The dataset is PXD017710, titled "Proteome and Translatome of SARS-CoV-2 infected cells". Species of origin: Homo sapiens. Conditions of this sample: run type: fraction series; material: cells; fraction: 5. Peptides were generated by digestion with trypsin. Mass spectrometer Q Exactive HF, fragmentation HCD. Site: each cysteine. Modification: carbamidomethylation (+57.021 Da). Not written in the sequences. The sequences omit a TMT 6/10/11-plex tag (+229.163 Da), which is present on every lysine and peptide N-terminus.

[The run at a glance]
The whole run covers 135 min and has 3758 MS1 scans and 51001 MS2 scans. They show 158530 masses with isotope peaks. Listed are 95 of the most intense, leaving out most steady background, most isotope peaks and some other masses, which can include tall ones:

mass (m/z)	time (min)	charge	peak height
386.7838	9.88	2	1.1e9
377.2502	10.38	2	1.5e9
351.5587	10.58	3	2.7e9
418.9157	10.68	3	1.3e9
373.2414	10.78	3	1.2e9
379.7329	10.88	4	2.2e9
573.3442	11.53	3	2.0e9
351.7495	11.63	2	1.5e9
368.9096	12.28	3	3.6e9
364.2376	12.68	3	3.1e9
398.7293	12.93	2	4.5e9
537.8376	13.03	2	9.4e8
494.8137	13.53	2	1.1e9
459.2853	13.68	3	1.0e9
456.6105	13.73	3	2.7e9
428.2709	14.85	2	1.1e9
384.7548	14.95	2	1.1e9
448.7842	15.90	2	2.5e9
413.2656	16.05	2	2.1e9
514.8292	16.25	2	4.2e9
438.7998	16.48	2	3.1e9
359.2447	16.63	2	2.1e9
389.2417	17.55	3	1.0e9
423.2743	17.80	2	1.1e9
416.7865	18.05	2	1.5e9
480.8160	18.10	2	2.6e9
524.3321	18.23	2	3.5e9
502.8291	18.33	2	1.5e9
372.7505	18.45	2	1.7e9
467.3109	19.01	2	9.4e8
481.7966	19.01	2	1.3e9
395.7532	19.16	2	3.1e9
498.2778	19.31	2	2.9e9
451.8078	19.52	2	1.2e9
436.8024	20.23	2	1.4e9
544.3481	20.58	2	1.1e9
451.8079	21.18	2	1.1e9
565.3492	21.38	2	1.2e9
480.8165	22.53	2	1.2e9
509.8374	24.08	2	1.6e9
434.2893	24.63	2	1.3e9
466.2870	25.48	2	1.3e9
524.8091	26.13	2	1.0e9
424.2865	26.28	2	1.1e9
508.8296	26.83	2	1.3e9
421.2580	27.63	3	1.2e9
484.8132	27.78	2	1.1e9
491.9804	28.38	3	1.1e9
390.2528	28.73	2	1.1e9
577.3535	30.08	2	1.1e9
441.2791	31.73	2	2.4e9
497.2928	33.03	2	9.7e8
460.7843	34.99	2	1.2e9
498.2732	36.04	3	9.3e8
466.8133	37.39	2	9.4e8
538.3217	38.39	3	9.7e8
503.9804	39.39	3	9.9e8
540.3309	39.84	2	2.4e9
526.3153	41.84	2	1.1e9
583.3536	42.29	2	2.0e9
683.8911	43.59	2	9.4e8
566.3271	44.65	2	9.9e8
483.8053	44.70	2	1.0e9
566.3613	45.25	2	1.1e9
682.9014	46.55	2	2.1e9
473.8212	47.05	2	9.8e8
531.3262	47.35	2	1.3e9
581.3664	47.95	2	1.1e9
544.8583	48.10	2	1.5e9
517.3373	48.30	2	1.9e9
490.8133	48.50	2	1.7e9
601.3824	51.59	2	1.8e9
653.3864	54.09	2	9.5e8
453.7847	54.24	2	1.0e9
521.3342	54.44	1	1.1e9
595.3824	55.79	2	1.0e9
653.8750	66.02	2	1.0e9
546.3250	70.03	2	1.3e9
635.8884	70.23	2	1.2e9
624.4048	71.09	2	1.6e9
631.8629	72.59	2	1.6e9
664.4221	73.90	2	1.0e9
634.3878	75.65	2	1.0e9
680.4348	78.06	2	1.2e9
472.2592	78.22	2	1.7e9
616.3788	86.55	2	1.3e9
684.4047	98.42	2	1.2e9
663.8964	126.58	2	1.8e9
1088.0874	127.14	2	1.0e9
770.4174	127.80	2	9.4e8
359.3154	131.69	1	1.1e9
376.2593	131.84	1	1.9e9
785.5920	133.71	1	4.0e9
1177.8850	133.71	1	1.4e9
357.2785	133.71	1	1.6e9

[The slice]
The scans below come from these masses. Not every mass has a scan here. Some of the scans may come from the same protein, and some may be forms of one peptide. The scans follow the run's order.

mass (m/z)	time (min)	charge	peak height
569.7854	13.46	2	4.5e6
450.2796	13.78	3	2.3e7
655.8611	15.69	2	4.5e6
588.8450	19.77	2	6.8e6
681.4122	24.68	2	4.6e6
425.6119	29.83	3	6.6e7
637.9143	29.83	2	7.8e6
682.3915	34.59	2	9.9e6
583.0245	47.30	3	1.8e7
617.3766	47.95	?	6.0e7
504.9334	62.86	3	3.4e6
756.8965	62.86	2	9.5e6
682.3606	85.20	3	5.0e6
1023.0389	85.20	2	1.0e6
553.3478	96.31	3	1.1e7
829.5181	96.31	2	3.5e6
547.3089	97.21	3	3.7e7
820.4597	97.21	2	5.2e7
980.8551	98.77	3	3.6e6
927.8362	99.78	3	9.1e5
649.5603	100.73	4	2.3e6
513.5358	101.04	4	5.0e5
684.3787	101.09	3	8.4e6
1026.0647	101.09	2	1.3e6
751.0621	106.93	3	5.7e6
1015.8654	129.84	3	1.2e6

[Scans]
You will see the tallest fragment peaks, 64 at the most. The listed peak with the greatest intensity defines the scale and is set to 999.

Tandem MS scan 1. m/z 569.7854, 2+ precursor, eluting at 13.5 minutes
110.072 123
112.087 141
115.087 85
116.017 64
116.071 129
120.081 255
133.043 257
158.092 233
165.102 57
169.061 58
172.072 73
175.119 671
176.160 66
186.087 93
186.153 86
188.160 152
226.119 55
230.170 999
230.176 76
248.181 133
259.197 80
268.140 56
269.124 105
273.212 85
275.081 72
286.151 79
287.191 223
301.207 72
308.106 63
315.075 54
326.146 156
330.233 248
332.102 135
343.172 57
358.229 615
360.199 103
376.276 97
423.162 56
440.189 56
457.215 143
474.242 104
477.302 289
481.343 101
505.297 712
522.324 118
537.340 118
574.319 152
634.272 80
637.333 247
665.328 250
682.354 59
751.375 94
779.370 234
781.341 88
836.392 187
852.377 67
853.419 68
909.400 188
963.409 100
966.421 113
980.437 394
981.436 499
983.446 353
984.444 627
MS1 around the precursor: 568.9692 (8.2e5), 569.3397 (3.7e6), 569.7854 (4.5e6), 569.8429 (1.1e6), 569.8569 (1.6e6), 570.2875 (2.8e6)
Peak identities:
175.119,y1
360.199,y3
474.242,y4
634.272,y5
781.341,y6
852.377,y7
287.191,b1
358.229,b2
505.297,b3
665.328,b4
779.370,b5
836.392,b6
158.092,y1-NH3
286.151,y2-NH3
343.172,y3-NH3
457.215,y4-NH3
259.197,a1
330.233,a2
477.302,a3
637.333,a4
751.375,a5
172.072,internal NG
186.087,internal GQ
275.081,internal CN
308.106,internal FC
332.102,internal CNG
112.087,imm. R-NH3
120.081,imm. F
133.043,imm. C(cam)
230.170,whole tag
Call: GAFCNGQR
ID confidence: almost certain, 99%
Protein: Inositol monophosphatase 2 (IMPA2, O14732)

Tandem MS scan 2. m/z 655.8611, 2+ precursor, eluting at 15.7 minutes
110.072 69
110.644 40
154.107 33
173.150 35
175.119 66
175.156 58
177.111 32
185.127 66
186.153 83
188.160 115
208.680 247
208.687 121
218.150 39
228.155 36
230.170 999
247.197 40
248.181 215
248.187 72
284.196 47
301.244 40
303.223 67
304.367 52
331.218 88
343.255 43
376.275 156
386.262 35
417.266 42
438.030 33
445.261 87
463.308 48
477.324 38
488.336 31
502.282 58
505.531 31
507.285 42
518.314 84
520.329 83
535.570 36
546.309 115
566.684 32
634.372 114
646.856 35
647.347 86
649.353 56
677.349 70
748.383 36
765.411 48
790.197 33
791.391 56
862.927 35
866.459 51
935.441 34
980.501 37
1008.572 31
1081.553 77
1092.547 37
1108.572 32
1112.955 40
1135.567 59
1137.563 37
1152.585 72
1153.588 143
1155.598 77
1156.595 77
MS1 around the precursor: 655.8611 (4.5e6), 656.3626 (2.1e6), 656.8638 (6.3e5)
Peak identities:
376.275,y1
463.308,y2
520.329,y3
634.372,y4
765.411,y5
866.459,y6
980.501,y7
331.218,b1
445.261,b2
546.309,b3
677.349,b4
791.391,b5
935.441,b7
748.383,y5-NH3
303.223,a1
417.266,a2
518.314,a3
649.353,a4
646.856,prec-H2O++
647.347,prec-NH3++
230.170,whole tag
Call: TNTMNGSK
ID confidence: almost certain, 99%
Protein: Protein enabled homolog (ENAH, Q8N8S7)

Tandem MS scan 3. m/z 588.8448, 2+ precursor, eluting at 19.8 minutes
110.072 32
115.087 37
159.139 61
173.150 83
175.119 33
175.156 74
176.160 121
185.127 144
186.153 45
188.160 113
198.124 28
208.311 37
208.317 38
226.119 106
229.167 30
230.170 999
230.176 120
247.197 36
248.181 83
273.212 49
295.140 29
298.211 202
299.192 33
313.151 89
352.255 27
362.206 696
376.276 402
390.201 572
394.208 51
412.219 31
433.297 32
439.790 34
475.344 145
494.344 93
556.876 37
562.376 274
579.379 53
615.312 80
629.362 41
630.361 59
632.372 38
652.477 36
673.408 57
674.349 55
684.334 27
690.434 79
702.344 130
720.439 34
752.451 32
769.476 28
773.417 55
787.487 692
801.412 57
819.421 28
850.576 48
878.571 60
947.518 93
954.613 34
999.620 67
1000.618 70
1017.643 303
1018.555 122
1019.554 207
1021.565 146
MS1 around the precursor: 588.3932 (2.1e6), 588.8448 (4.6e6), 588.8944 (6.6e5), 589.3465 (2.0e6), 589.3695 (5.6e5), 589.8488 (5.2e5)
Peak identities: -
Call: unassigned

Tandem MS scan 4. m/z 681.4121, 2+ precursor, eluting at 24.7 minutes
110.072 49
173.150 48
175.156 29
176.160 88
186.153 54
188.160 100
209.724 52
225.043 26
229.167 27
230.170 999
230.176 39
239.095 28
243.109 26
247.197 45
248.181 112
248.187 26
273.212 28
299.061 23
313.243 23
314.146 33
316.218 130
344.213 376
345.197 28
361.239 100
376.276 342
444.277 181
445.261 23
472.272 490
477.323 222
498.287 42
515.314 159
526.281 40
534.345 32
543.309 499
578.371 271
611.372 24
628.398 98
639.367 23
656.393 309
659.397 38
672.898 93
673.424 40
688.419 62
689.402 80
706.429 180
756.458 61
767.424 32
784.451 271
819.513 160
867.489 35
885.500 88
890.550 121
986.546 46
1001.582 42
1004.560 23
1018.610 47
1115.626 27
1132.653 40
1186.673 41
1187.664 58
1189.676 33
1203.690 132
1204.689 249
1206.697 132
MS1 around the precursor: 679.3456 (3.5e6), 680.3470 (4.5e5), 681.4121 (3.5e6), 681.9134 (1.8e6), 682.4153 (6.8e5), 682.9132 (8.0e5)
Peak identities:
376.276,y1
477.323,y2
578.371,y3
706.429,y4
819.513,y5
890.550,y6
1018.610,y7
344.213,b1
472.272,b2
543.309,b3
656.393,b4
784.451,b5
885.500,b6
986.546,b7
688.419,y4-H2O
689.402,y4-NH3
1001.582,y7-NH3
526.281,b3-NH3
639.367,b4-NH3
767.424,b5-NH3
867.489,b6-H2O
316.218,a1
444.277,a2
515.314,a3
628.398,a4
756.458,a5
672.898,prec-NH3++
230.170,whole tag
Call: NQALQTTK
ID confidence: almost certain, 99%
Protein: C2 domain-containing protein 5 (C2CD5, Q86YS7)

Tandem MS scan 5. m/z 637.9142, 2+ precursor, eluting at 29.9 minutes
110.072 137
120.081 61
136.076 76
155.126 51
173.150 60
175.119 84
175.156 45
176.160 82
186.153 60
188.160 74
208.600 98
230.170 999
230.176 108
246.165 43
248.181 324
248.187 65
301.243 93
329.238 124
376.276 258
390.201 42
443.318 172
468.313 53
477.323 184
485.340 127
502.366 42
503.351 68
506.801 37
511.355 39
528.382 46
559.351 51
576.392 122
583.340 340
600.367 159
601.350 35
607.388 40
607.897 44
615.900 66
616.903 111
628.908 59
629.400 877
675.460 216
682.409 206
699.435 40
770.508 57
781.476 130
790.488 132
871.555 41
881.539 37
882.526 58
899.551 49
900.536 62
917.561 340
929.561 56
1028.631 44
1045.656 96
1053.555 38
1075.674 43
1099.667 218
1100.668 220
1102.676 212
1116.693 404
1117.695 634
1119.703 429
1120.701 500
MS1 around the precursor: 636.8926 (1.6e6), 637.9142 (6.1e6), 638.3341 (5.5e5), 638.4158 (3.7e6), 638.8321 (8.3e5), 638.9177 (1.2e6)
Peak identities:
376.276,y1
477.323,y2
576.392,y3
675.460,y4
790.488,y5
329.238,b1
485.340,b2
600.367,b3
699.435,b4
899.551,b6
929.561,y6-NH3
468.313,b2-NH3
583.340,b3-NH3
682.409,b4-NH3
781.476,b5-NH3
881.539,b6-H2O
882.526,b6-NH3
301.243,a1
871.555,a6
628.908,prec-H2O++
629.400,prec-NH3++
230.170,whole tag
Call: VRDVVTK
ID confidence: almost certain, 99%
Protein: Heat shock protein 75 kDa, mitochondrial (TRAP1, Q12931)

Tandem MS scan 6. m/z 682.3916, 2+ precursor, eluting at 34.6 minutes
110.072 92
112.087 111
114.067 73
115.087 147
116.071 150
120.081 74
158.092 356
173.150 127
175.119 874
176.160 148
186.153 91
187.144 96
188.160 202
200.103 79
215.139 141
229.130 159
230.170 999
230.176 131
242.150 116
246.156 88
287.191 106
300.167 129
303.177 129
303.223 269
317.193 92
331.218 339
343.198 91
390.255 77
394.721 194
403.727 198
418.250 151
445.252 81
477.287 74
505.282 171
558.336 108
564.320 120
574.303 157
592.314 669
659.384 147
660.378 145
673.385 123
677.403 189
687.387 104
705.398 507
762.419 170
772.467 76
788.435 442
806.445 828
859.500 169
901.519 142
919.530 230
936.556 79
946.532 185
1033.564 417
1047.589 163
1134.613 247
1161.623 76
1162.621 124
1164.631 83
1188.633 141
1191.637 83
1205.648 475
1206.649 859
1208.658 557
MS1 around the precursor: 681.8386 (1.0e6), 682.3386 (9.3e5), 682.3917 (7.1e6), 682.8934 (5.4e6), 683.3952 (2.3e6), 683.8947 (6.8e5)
Peak identities:
175.119,y1
246.156,y2
317.193,y3
445.252,y4
558.336,y5
659.384,y6
772.467,y7
859.500,y8
946.532,y9
1033.564,y10
331.218,b1
418.250,b2
505.282,b3
592.314,b4
705.398,b5
806.445,b6
919.530,b7
1047.589,b8
158.092,y1-NH3
229.130,y2-NH3
300.167,y3-NH3
574.303,b4-H2O
687.387,b5-H2O
788.435,b6-H2O
901.519,b7-H2O
303.223,a1
390.255,a2
477.287,a3
564.320,a4
677.403,a5
673.385,prec-H2O++
187.144,internal IT-CO
200.103,internal QA
215.139,internal IT
242.150,internal LQ
343.198,internal TLQ
112.087,imm. R-NH3
230.170,whole tag
Call: TSSSITLQAAR
ID confidence: almost certain, 99%
Protein: Myosin light chain kinase, smooth muscle (MYLK, Q15746)

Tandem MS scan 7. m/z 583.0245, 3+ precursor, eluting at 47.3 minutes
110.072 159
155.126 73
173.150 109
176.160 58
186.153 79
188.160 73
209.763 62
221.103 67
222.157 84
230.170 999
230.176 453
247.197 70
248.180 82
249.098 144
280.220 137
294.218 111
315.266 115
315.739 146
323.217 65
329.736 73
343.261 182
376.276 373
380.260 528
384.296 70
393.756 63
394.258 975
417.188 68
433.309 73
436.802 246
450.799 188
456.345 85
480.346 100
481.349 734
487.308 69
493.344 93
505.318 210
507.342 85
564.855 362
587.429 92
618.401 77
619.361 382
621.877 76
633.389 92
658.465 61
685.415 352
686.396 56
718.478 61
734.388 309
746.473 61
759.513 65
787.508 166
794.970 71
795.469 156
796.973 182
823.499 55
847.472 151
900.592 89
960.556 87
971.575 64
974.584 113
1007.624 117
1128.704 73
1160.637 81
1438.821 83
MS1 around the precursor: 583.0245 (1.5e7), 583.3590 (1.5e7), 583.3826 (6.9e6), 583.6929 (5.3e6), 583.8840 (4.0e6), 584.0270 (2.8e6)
Peak identities:
376.276,y1
505.318,y2
619.361,y3
734.388,y4
847.472,y5
960.556,y6
1160.637,y8
587.429,b1
294.218,b1++
658.465,b2
329.736,b2++
787.508,b3
394.258,b3++
900.592,b4
450.799,b4++
507.342,b5++
1128.704,b6
564.855,b6++
621.877,b7++
686.396,b8++
487.308,y2-H2O
759.513,a3
230.170,whole tag
Call: KAELLDNEK
ID confidence: almost certain, 99%
Protein: Calcyclin-binding protein (CACYBP, Q9HB71)

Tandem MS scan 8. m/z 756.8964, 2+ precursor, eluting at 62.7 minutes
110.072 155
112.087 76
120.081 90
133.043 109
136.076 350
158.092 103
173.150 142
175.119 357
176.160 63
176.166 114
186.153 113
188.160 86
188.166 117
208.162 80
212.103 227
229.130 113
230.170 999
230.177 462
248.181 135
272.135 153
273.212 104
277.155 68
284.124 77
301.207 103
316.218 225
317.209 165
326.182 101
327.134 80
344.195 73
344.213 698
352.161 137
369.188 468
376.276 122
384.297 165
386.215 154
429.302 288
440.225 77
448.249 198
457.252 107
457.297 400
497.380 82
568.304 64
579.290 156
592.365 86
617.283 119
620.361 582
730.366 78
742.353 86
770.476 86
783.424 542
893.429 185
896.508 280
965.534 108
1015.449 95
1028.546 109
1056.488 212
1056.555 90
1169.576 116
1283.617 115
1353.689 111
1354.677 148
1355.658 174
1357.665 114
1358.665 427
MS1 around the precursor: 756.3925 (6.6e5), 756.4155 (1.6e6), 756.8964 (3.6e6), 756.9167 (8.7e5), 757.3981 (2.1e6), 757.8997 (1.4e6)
Peak identities:
175.119,y1
386.215,y3
457.252,y4
617.283,y5
730.366,y6
893.429,y7
1056.488,y8
1169.576,y9
344.213,b1
457.297,b2
620.361,b3
783.424,b4
896.508,b5
158.092,y1-NH3
272.135,y2-NH3
369.188,y3-NH3
440.225,y4-NH3
316.218,a1
429.302,a2
592.365,a3
212.103,internal PN
277.155,internal IY
327.134,internal YY
112.087,imm. R-NH3
133.043,imm. C(cam)
136.076,imm. Y
230.170,whole tag
Call: NIYYLCAPNR
ID confidence: almost certain, 99%
Protein: Heat shock protein 75 kDa, mitochondrial (TRAP1, Q12931)

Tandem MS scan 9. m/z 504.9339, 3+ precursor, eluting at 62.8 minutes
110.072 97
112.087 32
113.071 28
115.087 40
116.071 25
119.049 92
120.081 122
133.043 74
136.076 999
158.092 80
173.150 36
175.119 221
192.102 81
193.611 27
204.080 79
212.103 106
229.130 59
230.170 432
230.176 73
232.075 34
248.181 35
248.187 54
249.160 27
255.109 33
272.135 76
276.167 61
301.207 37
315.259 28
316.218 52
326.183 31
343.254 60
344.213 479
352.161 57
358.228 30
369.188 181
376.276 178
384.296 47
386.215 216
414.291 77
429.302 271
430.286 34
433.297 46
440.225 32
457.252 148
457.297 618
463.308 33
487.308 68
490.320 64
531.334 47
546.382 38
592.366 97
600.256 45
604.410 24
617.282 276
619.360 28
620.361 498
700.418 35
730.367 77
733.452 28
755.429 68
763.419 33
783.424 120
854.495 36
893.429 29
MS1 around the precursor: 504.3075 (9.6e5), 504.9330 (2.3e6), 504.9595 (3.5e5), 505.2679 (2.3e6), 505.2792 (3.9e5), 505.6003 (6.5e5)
Same neutral mass as scan 8, at another charge and at about the same time. The peaks in common include scan 8's b3, b4, y1, y3, y4, y5, y6 and y7.
Peak identities:
175.119,y1
386.215,y3
193.611,y3++
457.252,y4
229.130,y4++
617.282,y5
730.367,y6
893.429,y7
344.213,b1
457.297,b2
620.361,b3
783.424,b4
158.092,y1-NH3
272.135,y2-NH3
369.188,y3-NH3
440.225,y4-NH3
600.256,y5-NH3
316.218,a1
429.302,a2
592.366,a3
755.429,a4
204.080,internal CA-CO
212.103,internal PN
232.075,internal CA
112.087,imm. R-NH3
133.043,imm. C(cam)
136.076,imm. Y
230.170,whole tag
Call: NIYYLCAPNR
ID confidence: almost certain, 99%
Protein: Heat shock protein 75 kDa, mitochondrial (TRAP1, Q12931)

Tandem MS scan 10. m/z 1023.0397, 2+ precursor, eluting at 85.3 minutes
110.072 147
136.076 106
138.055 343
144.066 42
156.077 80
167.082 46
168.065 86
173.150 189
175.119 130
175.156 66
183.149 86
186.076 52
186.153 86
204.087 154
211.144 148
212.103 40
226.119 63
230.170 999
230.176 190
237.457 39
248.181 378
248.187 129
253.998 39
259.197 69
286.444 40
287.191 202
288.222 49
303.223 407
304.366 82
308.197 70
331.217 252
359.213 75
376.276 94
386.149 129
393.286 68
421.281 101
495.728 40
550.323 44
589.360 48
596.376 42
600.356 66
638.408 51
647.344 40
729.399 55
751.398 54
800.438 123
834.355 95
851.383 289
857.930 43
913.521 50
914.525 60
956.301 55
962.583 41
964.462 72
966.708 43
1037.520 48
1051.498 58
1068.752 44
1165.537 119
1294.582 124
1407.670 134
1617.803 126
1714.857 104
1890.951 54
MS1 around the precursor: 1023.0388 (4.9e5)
Peak identities:
175.119,y1
851.383,y6
964.462,y7
1051.498,y8
1165.537,y9
1294.582,y10
1407.670,y11
1617.803,y13
1714.857,y14
857.930,y14++
331.217,b1
638.408,b4
834.355,y6-NH3
303.223,a1
308.197,internal PPL
386.149,internal PQC
421.281,internal PPLL
550.323,internal PPLLE
136.076,imm. Y
230.170,whole tag
Call: TPPLLENSLPQCYQR
ID confidence: almost certain, 99%
Protein: Zinc transporter 7 (SLC30A7, Q8NEW0)

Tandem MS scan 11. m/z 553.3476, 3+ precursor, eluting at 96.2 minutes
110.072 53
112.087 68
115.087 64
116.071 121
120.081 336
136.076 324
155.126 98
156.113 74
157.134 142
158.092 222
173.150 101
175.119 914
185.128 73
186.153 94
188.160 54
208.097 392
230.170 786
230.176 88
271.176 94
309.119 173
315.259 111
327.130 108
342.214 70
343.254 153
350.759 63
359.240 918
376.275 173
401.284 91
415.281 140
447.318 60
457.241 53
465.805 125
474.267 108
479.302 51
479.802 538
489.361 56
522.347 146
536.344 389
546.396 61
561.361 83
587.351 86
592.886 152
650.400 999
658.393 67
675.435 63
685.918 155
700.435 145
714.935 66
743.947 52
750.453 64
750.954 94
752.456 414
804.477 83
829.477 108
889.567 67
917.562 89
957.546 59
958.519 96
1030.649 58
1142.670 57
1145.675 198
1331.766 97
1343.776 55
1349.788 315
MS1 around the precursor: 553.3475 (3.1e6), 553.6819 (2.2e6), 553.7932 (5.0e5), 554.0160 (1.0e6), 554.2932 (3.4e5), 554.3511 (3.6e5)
Peak identities:
175.119,y1
359.240,y3
474.267,y4
587.351,y5
700.435,y6
829.477,y7
958.519,y8
658.393,y9++
343.254,b1
350.759,b2++
415.281,b3++
479.802,b4++
536.344,b5++
592.886,b6++
650.400,b7++
685.918,b8++
158.092,y1-NH3
271.176,y2-NH3
342.214,y3-NH3
457.241,y4-NH3
315.259,a1
157.134,internal AI-CO
185.128,internal AI
112.087,imm. R-NH3
230.170,whole tag
Call: LKEELIDAIR
ID confidence: almost certain, 99%
Protein: Protein enabled homolog (ENAH, Q8N8S7)

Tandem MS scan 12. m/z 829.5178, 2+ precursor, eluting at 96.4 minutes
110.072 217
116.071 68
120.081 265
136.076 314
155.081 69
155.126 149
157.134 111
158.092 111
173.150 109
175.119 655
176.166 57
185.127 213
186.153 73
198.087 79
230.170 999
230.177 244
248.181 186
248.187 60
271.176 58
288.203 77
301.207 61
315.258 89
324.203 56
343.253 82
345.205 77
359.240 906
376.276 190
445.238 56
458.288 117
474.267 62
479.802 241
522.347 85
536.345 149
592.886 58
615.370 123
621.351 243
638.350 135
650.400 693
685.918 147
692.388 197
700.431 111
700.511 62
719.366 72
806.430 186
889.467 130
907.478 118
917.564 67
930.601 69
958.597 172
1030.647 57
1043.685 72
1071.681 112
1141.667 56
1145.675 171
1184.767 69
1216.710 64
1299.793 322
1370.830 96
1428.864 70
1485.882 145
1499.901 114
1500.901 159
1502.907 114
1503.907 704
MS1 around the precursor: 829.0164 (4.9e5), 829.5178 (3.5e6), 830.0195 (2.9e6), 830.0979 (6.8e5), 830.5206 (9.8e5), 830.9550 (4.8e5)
Same neutral mass as scan 11, at another charge and at about the same time. The peaks in common include that scan's b5++, b6++, b7++, b8++, y1, y3, y4 and y6.
Peak identities:
175.119,y1
288.203,y2
359.240,y3
474.267,y4
700.431,y6
343.253,b1
700.511,b2
958.597,b4
1071.681,b5
536.345,b5++
1184.767,b6
592.886,b6++
1299.793,b7
650.400,b7++
1370.830,b8
685.918,b8++
158.092,y1-NH3
271.176,y2-NH3
315.258,a1
930.601,a4
1043.685,a5
230.170,whole tag
Call: LKEELIDAIR
ID confidence: almost certain, 99%
Protein: Protein enabled homolog (ENAH, Q8N8S7)

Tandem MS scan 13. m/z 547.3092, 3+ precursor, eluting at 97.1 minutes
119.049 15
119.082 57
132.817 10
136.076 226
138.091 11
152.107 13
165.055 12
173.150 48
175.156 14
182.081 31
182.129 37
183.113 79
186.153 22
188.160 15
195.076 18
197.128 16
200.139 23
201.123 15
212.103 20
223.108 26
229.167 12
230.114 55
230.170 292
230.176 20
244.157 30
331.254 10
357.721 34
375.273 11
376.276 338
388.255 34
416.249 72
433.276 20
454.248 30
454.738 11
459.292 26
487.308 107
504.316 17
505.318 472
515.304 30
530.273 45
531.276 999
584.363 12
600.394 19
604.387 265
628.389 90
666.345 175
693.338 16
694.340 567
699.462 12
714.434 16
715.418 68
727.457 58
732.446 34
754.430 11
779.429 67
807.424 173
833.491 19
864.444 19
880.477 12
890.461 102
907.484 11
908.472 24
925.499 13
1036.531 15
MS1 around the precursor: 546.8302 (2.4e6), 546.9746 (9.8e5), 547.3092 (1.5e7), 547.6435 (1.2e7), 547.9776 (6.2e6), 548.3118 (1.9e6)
Peak identities:
376.276,y1
505.318,y2
604.387,y3
732.446,y4
833.491,y5
416.249,b1
531.276,b2
694.340,b3
807.424,b4
908.472,b5
1036.531,b6
487.308,y2-H2O
244.157,y2-H2O++
714.434,y4-H2O
715.418,y4-NH3
357.721,y4-H2O++
890.461,b5-H2O
388.255,a1
666.345,a3
779.429,a4
880.477,a5
212.103,internal TQ-H2O
230.114,internal TQ
136.076,imm. Y
230.170,whole tag
Call: WDYLTQVEK
ID confidence: almost certain, 99%
Protein: Calcyclin-binding protein (CACYBP, Q9HB71)

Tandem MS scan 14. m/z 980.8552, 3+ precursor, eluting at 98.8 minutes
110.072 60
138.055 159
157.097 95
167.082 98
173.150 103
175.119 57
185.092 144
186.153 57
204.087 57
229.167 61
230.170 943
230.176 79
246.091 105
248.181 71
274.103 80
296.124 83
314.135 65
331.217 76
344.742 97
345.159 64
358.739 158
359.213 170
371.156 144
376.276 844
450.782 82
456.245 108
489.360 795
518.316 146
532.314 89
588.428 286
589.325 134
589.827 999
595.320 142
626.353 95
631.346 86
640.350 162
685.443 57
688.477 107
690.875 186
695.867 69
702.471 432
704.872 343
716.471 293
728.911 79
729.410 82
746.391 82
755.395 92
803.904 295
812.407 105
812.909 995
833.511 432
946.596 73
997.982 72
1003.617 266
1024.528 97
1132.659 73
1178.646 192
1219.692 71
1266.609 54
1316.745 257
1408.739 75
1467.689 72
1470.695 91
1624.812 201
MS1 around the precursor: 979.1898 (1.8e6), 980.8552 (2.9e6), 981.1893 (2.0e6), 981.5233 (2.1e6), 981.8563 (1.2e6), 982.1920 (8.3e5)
Peak identities:
376.276,y1
489.360,y2
588.428,y3
702.471,y4
833.511,y5
946.596,y6
1003.617,y7
1132.659,y8
1219.692,y9
1316.745,y10
359.213,b1
716.471,b2
358.739,b2++
450.782,b4++
532.314,b5++
1178.646,b6
589.827,b6++
640.350,b7++
1408.739,b8
704.872,b8++
755.395,b9++
1624.812,b10
812.909,b10++
997.982,b14++
685.443,y4-NH3
631.346,b7-H2O++
695.867,b8-H2O++
746.391,b9-H2O++
803.904,b10-H2O++
331.217,a1
688.477,a2
157.097,internal PS-CO
167.082,internal PS-H2O
185.092,internal PS
246.091,internal MN
274.103,internal SEG
296.124,internal TDP-H2O
314.135,internal TDP
345.159,internal MNV
371.156,internal PSEG
230.170,whole tag
Call: EKPSYDTETDPSEGLMNVLK
ID confidence: almost certain, 99%
Protein: Calcyclin-binding protein (CACYBP, Q9HB71)

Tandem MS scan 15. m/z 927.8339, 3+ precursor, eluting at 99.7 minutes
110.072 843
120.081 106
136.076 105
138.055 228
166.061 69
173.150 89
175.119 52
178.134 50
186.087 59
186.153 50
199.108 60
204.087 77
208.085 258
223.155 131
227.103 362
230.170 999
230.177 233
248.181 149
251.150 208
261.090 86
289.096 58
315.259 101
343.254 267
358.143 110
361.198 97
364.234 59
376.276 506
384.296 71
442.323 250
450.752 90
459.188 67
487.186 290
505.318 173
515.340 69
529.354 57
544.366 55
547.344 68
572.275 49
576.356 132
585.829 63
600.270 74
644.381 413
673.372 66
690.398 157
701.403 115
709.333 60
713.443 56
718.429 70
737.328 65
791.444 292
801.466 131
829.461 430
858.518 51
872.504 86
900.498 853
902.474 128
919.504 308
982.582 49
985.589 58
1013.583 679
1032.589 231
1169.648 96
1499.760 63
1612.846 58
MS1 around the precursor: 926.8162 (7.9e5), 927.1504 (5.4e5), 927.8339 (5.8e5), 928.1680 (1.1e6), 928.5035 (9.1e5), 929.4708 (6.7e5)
Peak identities:
376.276,y1
505.318,y2
576.356,y3
690.398,y4
791.444,y5
919.504,y6
1032.589,y7
1169.648,y8
343.254,b1
442.323,b2
529.354,b3
644.381,b4
701.403,b5
829.461,b6
900.498,b7
1013.583,b8
1499.760,b12
1612.846,b13
673.372,y4-NH3
902.474,y6-NH3
315.259,a1
801.466,a6
872.504,a7
985.589,a8
186.087,internal GQ
199.108,internal PE-CO
223.155,internal IH-CO
227.103,internal PE
251.150,internal IH
261.090,internal EM
358.143,internal PEM
364.234,internal IHL
487.186,internal PEME
600.270,internal PEMEI
737.328,internal PEMEIH
110.072,imm. H
230.170,whole tag
Call: LVSDGQALPEMEIHLQTNAEK
ID confidence: almost certain, 99%
Protein: Heat shock protein 75 kDa, mitochondrial (TRAP1, Q12931)

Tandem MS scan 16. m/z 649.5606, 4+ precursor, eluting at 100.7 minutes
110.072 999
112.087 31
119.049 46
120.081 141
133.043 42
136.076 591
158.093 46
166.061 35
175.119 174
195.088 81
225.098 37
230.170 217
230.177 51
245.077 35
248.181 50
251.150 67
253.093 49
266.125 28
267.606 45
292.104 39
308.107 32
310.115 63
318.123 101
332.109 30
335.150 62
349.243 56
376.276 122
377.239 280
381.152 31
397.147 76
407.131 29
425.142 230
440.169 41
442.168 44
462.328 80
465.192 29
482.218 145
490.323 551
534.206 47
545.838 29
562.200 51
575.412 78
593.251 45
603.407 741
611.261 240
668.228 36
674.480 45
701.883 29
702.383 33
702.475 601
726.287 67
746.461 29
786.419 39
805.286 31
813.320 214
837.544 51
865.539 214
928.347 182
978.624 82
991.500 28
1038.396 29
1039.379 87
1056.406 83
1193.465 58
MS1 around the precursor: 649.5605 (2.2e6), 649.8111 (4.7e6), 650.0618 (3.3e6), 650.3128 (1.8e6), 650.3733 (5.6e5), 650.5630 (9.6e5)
Peak identities:
175.119,y1
335.150,y2
482.218,y3
611.261,y4
726.287,y5
813.320,y6
928.347,y7
1056.406,y8
1193.465,y9
377.239,b1
490.323,b2
603.407,b3
702.475,b4
865.539,b5
978.624,b6
701.883,b10++
158.093,y1-NH3
318.123,y2-NH3
465.192,y3-NH3
593.251,y4-H2O
1038.396,y8-H2O
1039.379,y8-NH3
349.243,a1
462.328,a2
575.412,a3
674.480,a4
837.544,a5
195.088,internal HG
225.098,internal DH-CO
245.077,internal DE
251.150,internal LH
253.093,internal DH
266.125,internal HQ
308.107,internal FC
310.115,internal HGD
332.109,internal SDE
381.152,internal DHQ
425.142,internal HGDD
110.072,imm. H
112.087,imm. R-NH3
120.081,imm. F
133.043,imm. C(cam)
136.076,imm. Y
230.170,whole tag
702.383,b10++ isotope
Call: FLLVYLHGDDHQDSDEFCR
ID confidence: almost certain, 99%
Protein: FAS-associated factor 2 (FAF2, Q96CS3)

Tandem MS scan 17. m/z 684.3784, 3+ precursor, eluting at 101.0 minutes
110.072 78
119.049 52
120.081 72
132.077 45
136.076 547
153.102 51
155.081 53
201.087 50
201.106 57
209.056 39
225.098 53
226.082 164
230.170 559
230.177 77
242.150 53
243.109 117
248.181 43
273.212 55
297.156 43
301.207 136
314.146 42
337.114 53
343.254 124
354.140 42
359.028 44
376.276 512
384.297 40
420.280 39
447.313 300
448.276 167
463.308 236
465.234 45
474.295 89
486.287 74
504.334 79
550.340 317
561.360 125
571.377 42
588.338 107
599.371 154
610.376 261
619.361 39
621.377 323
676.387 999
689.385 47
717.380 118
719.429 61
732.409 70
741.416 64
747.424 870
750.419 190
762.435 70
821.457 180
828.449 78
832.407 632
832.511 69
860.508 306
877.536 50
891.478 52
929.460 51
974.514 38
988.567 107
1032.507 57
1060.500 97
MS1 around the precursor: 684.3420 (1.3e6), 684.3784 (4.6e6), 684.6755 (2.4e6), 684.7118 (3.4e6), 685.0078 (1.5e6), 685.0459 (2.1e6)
Peak identities:
376.276,y1
463.308,y2
550.340,y3
621.377,y4
750.419,y5
821.457,y6
301.207,b1
448.276,b2
561.360,b3
676.387,b4
747.424,b5
860.508,b6
988.567,b7
732.409,y5-H2O
273.212,a1
420.280,a2
719.429,a5
832.511,a6
201.087,internal AE
242.150,internal LQ
243.109,internal QN
314.146,internal NQA
120.081,imm. F
230.170,whole tag
Call: AFLDALQNQAEASSK
ID confidence: almost certain, 99%
Protein: Heat shock protein 75 kDa, mitochondrial (TRAP1, Q12931)

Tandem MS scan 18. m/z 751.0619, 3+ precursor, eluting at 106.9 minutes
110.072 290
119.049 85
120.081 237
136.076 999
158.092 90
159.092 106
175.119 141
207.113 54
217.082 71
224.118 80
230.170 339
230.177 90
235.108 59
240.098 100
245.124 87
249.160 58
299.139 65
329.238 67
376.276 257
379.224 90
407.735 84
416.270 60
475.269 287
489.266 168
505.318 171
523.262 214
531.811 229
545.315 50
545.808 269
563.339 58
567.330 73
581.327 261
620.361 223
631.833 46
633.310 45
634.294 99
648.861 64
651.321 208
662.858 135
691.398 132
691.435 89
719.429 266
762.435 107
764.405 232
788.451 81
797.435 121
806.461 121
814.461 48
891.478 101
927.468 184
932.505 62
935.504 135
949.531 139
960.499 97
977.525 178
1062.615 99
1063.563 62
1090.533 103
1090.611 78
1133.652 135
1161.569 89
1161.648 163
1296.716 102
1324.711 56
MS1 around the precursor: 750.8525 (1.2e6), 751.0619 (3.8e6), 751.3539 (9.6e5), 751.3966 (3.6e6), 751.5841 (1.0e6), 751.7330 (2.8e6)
Peak identities:
175.119,y1
523.262,y5
651.321,y6
764.405,y7
927.468,y8
1090.533,y9
1161.569,y10
379.224,b4++
814.461,b5
407.735,b5++
977.525,b6
489.266,b6++
1090.611,b7
545.808,b7++
1161.648,b8
581.327,b8++
1324.711,b9
662.858,b9++
158.092,y1-NH3
245.124,y2-NH3
633.310,y6-H2O
634.294,y6-NH3
797.435,b5-NH3
960.499,b6-NH3
949.531,a6
1062.615,a7
1133.652,a8
1296.716,a9
207.113,internal AY-CO
235.108,internal AY
120.081,imm. F
136.076,imm. Y
230.170,whole tag
Call: LREEGYLAYYLQGGFSR
ID confidence: almost certain, 99%
Protein: Dual specificity protein phosphatase 9 (DUSP9, Q99956)

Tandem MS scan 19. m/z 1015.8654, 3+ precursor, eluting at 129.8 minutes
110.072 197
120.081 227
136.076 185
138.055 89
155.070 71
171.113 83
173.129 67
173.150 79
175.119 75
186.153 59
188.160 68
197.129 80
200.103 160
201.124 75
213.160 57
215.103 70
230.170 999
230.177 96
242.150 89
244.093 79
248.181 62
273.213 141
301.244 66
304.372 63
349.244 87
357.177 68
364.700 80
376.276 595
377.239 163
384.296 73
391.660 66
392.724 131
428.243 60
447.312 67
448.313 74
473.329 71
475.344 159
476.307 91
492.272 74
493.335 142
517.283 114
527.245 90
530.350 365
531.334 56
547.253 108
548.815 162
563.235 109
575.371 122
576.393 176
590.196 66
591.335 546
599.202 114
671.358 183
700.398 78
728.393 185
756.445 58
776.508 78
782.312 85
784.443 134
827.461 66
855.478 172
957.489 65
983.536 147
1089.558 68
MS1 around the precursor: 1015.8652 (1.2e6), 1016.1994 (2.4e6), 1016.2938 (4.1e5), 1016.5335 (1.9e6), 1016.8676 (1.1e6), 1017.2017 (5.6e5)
Peak identities:
517.283,b3
671.358,b5
784.443,b6
855.478,b7
983.536,b8
273.213,a1
756.445,a6
136.076,imm. Y
230.170,whole tag
Call: ASEPGLAQLLVDQIYENAMIAAGLVDD
ID confidence: about even, 60%
Other candidates: something unlisted (about even, 40%)
Protein: Heat shock protein 75 kDa, mitochondrial (TRAP1, Q12931), if the peptide is right

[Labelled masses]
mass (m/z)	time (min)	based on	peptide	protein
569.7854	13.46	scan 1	GAFCNGQR	IMPA2
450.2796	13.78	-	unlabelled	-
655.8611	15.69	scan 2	TNTMNGSK	ENAH
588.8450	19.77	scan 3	unlabelled	-
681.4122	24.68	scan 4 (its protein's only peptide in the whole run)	NQALQTTK	C2CD5 (rests on one peptide)
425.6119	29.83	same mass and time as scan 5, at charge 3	VRDVVTK	TRAP1
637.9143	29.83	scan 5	VRDVVTK	TRAP1
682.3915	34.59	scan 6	TSSSITLQAAR	MYLK
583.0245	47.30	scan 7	KAELLDNEK	CACYBP
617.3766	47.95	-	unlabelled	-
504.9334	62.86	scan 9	NIYYLCAPNR	TRAP1
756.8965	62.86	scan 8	NIYYLCAPNR	TRAP1
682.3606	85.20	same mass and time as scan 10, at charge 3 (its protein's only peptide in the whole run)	TPPLLENSLPQCYQR	SLC30A7 (rests on one peptide)
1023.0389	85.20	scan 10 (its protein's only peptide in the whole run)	TPPLLENSLPQCYQR	SLC30A7 (rests on one peptide)
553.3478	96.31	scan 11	LKEELIDAIR	ENAH
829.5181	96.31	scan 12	LKEELIDAIR	ENAH
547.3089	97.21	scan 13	WDYLTQVEK	CACYBP
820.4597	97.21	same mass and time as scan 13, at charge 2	WDYLTQVEK	CACYBP
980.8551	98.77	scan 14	EKPSYDTETDPSEGLMNVLK	CACYBP
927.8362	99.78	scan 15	LVSDGQALPEMEIHLQTNAEK	TRAP1
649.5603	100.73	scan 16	FLLVYLHGDDHQDSDEFCR	FAF2
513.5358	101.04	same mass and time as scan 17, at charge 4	AFLDALQNQAEASSK	TRAP1
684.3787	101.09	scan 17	AFLDALQNQAEASSK	TRAP1
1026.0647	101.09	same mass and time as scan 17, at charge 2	AFLDALQNQAEASSK	TRAP1
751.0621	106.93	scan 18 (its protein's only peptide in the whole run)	LREEGYLAYYLQGGFSR	DUSP9 (rests on one peptide)
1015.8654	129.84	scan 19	ASEPGLAQLLVDQIYENAMIAAGLVDD (uncertain)	TRAP1, if the peptide is right

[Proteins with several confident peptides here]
- Scans 2, 11 and 12: 2 peptides of Protein enabled homolog (ENAH, Q8N8S7). These scans cover residues 500-507 and 573-582 of its 591 residues.
- Scans 5, 8, 9, 15 and 17: 4 peptides of Heat shock protein 75 kDa, mitochondrial (TRAP1, Q12931). These scans cover residues 131-151, 182-196, 270-276 and 496-505 of its 704 residues. Scan 19 may belong here too.
- Scans 7, 13 and 14: 3 peptides of Calcyclin-binding protein (CACYBP, Q9HB71). These scans cover residues 51-59, 163-171 and 177-196 of its 228 residues.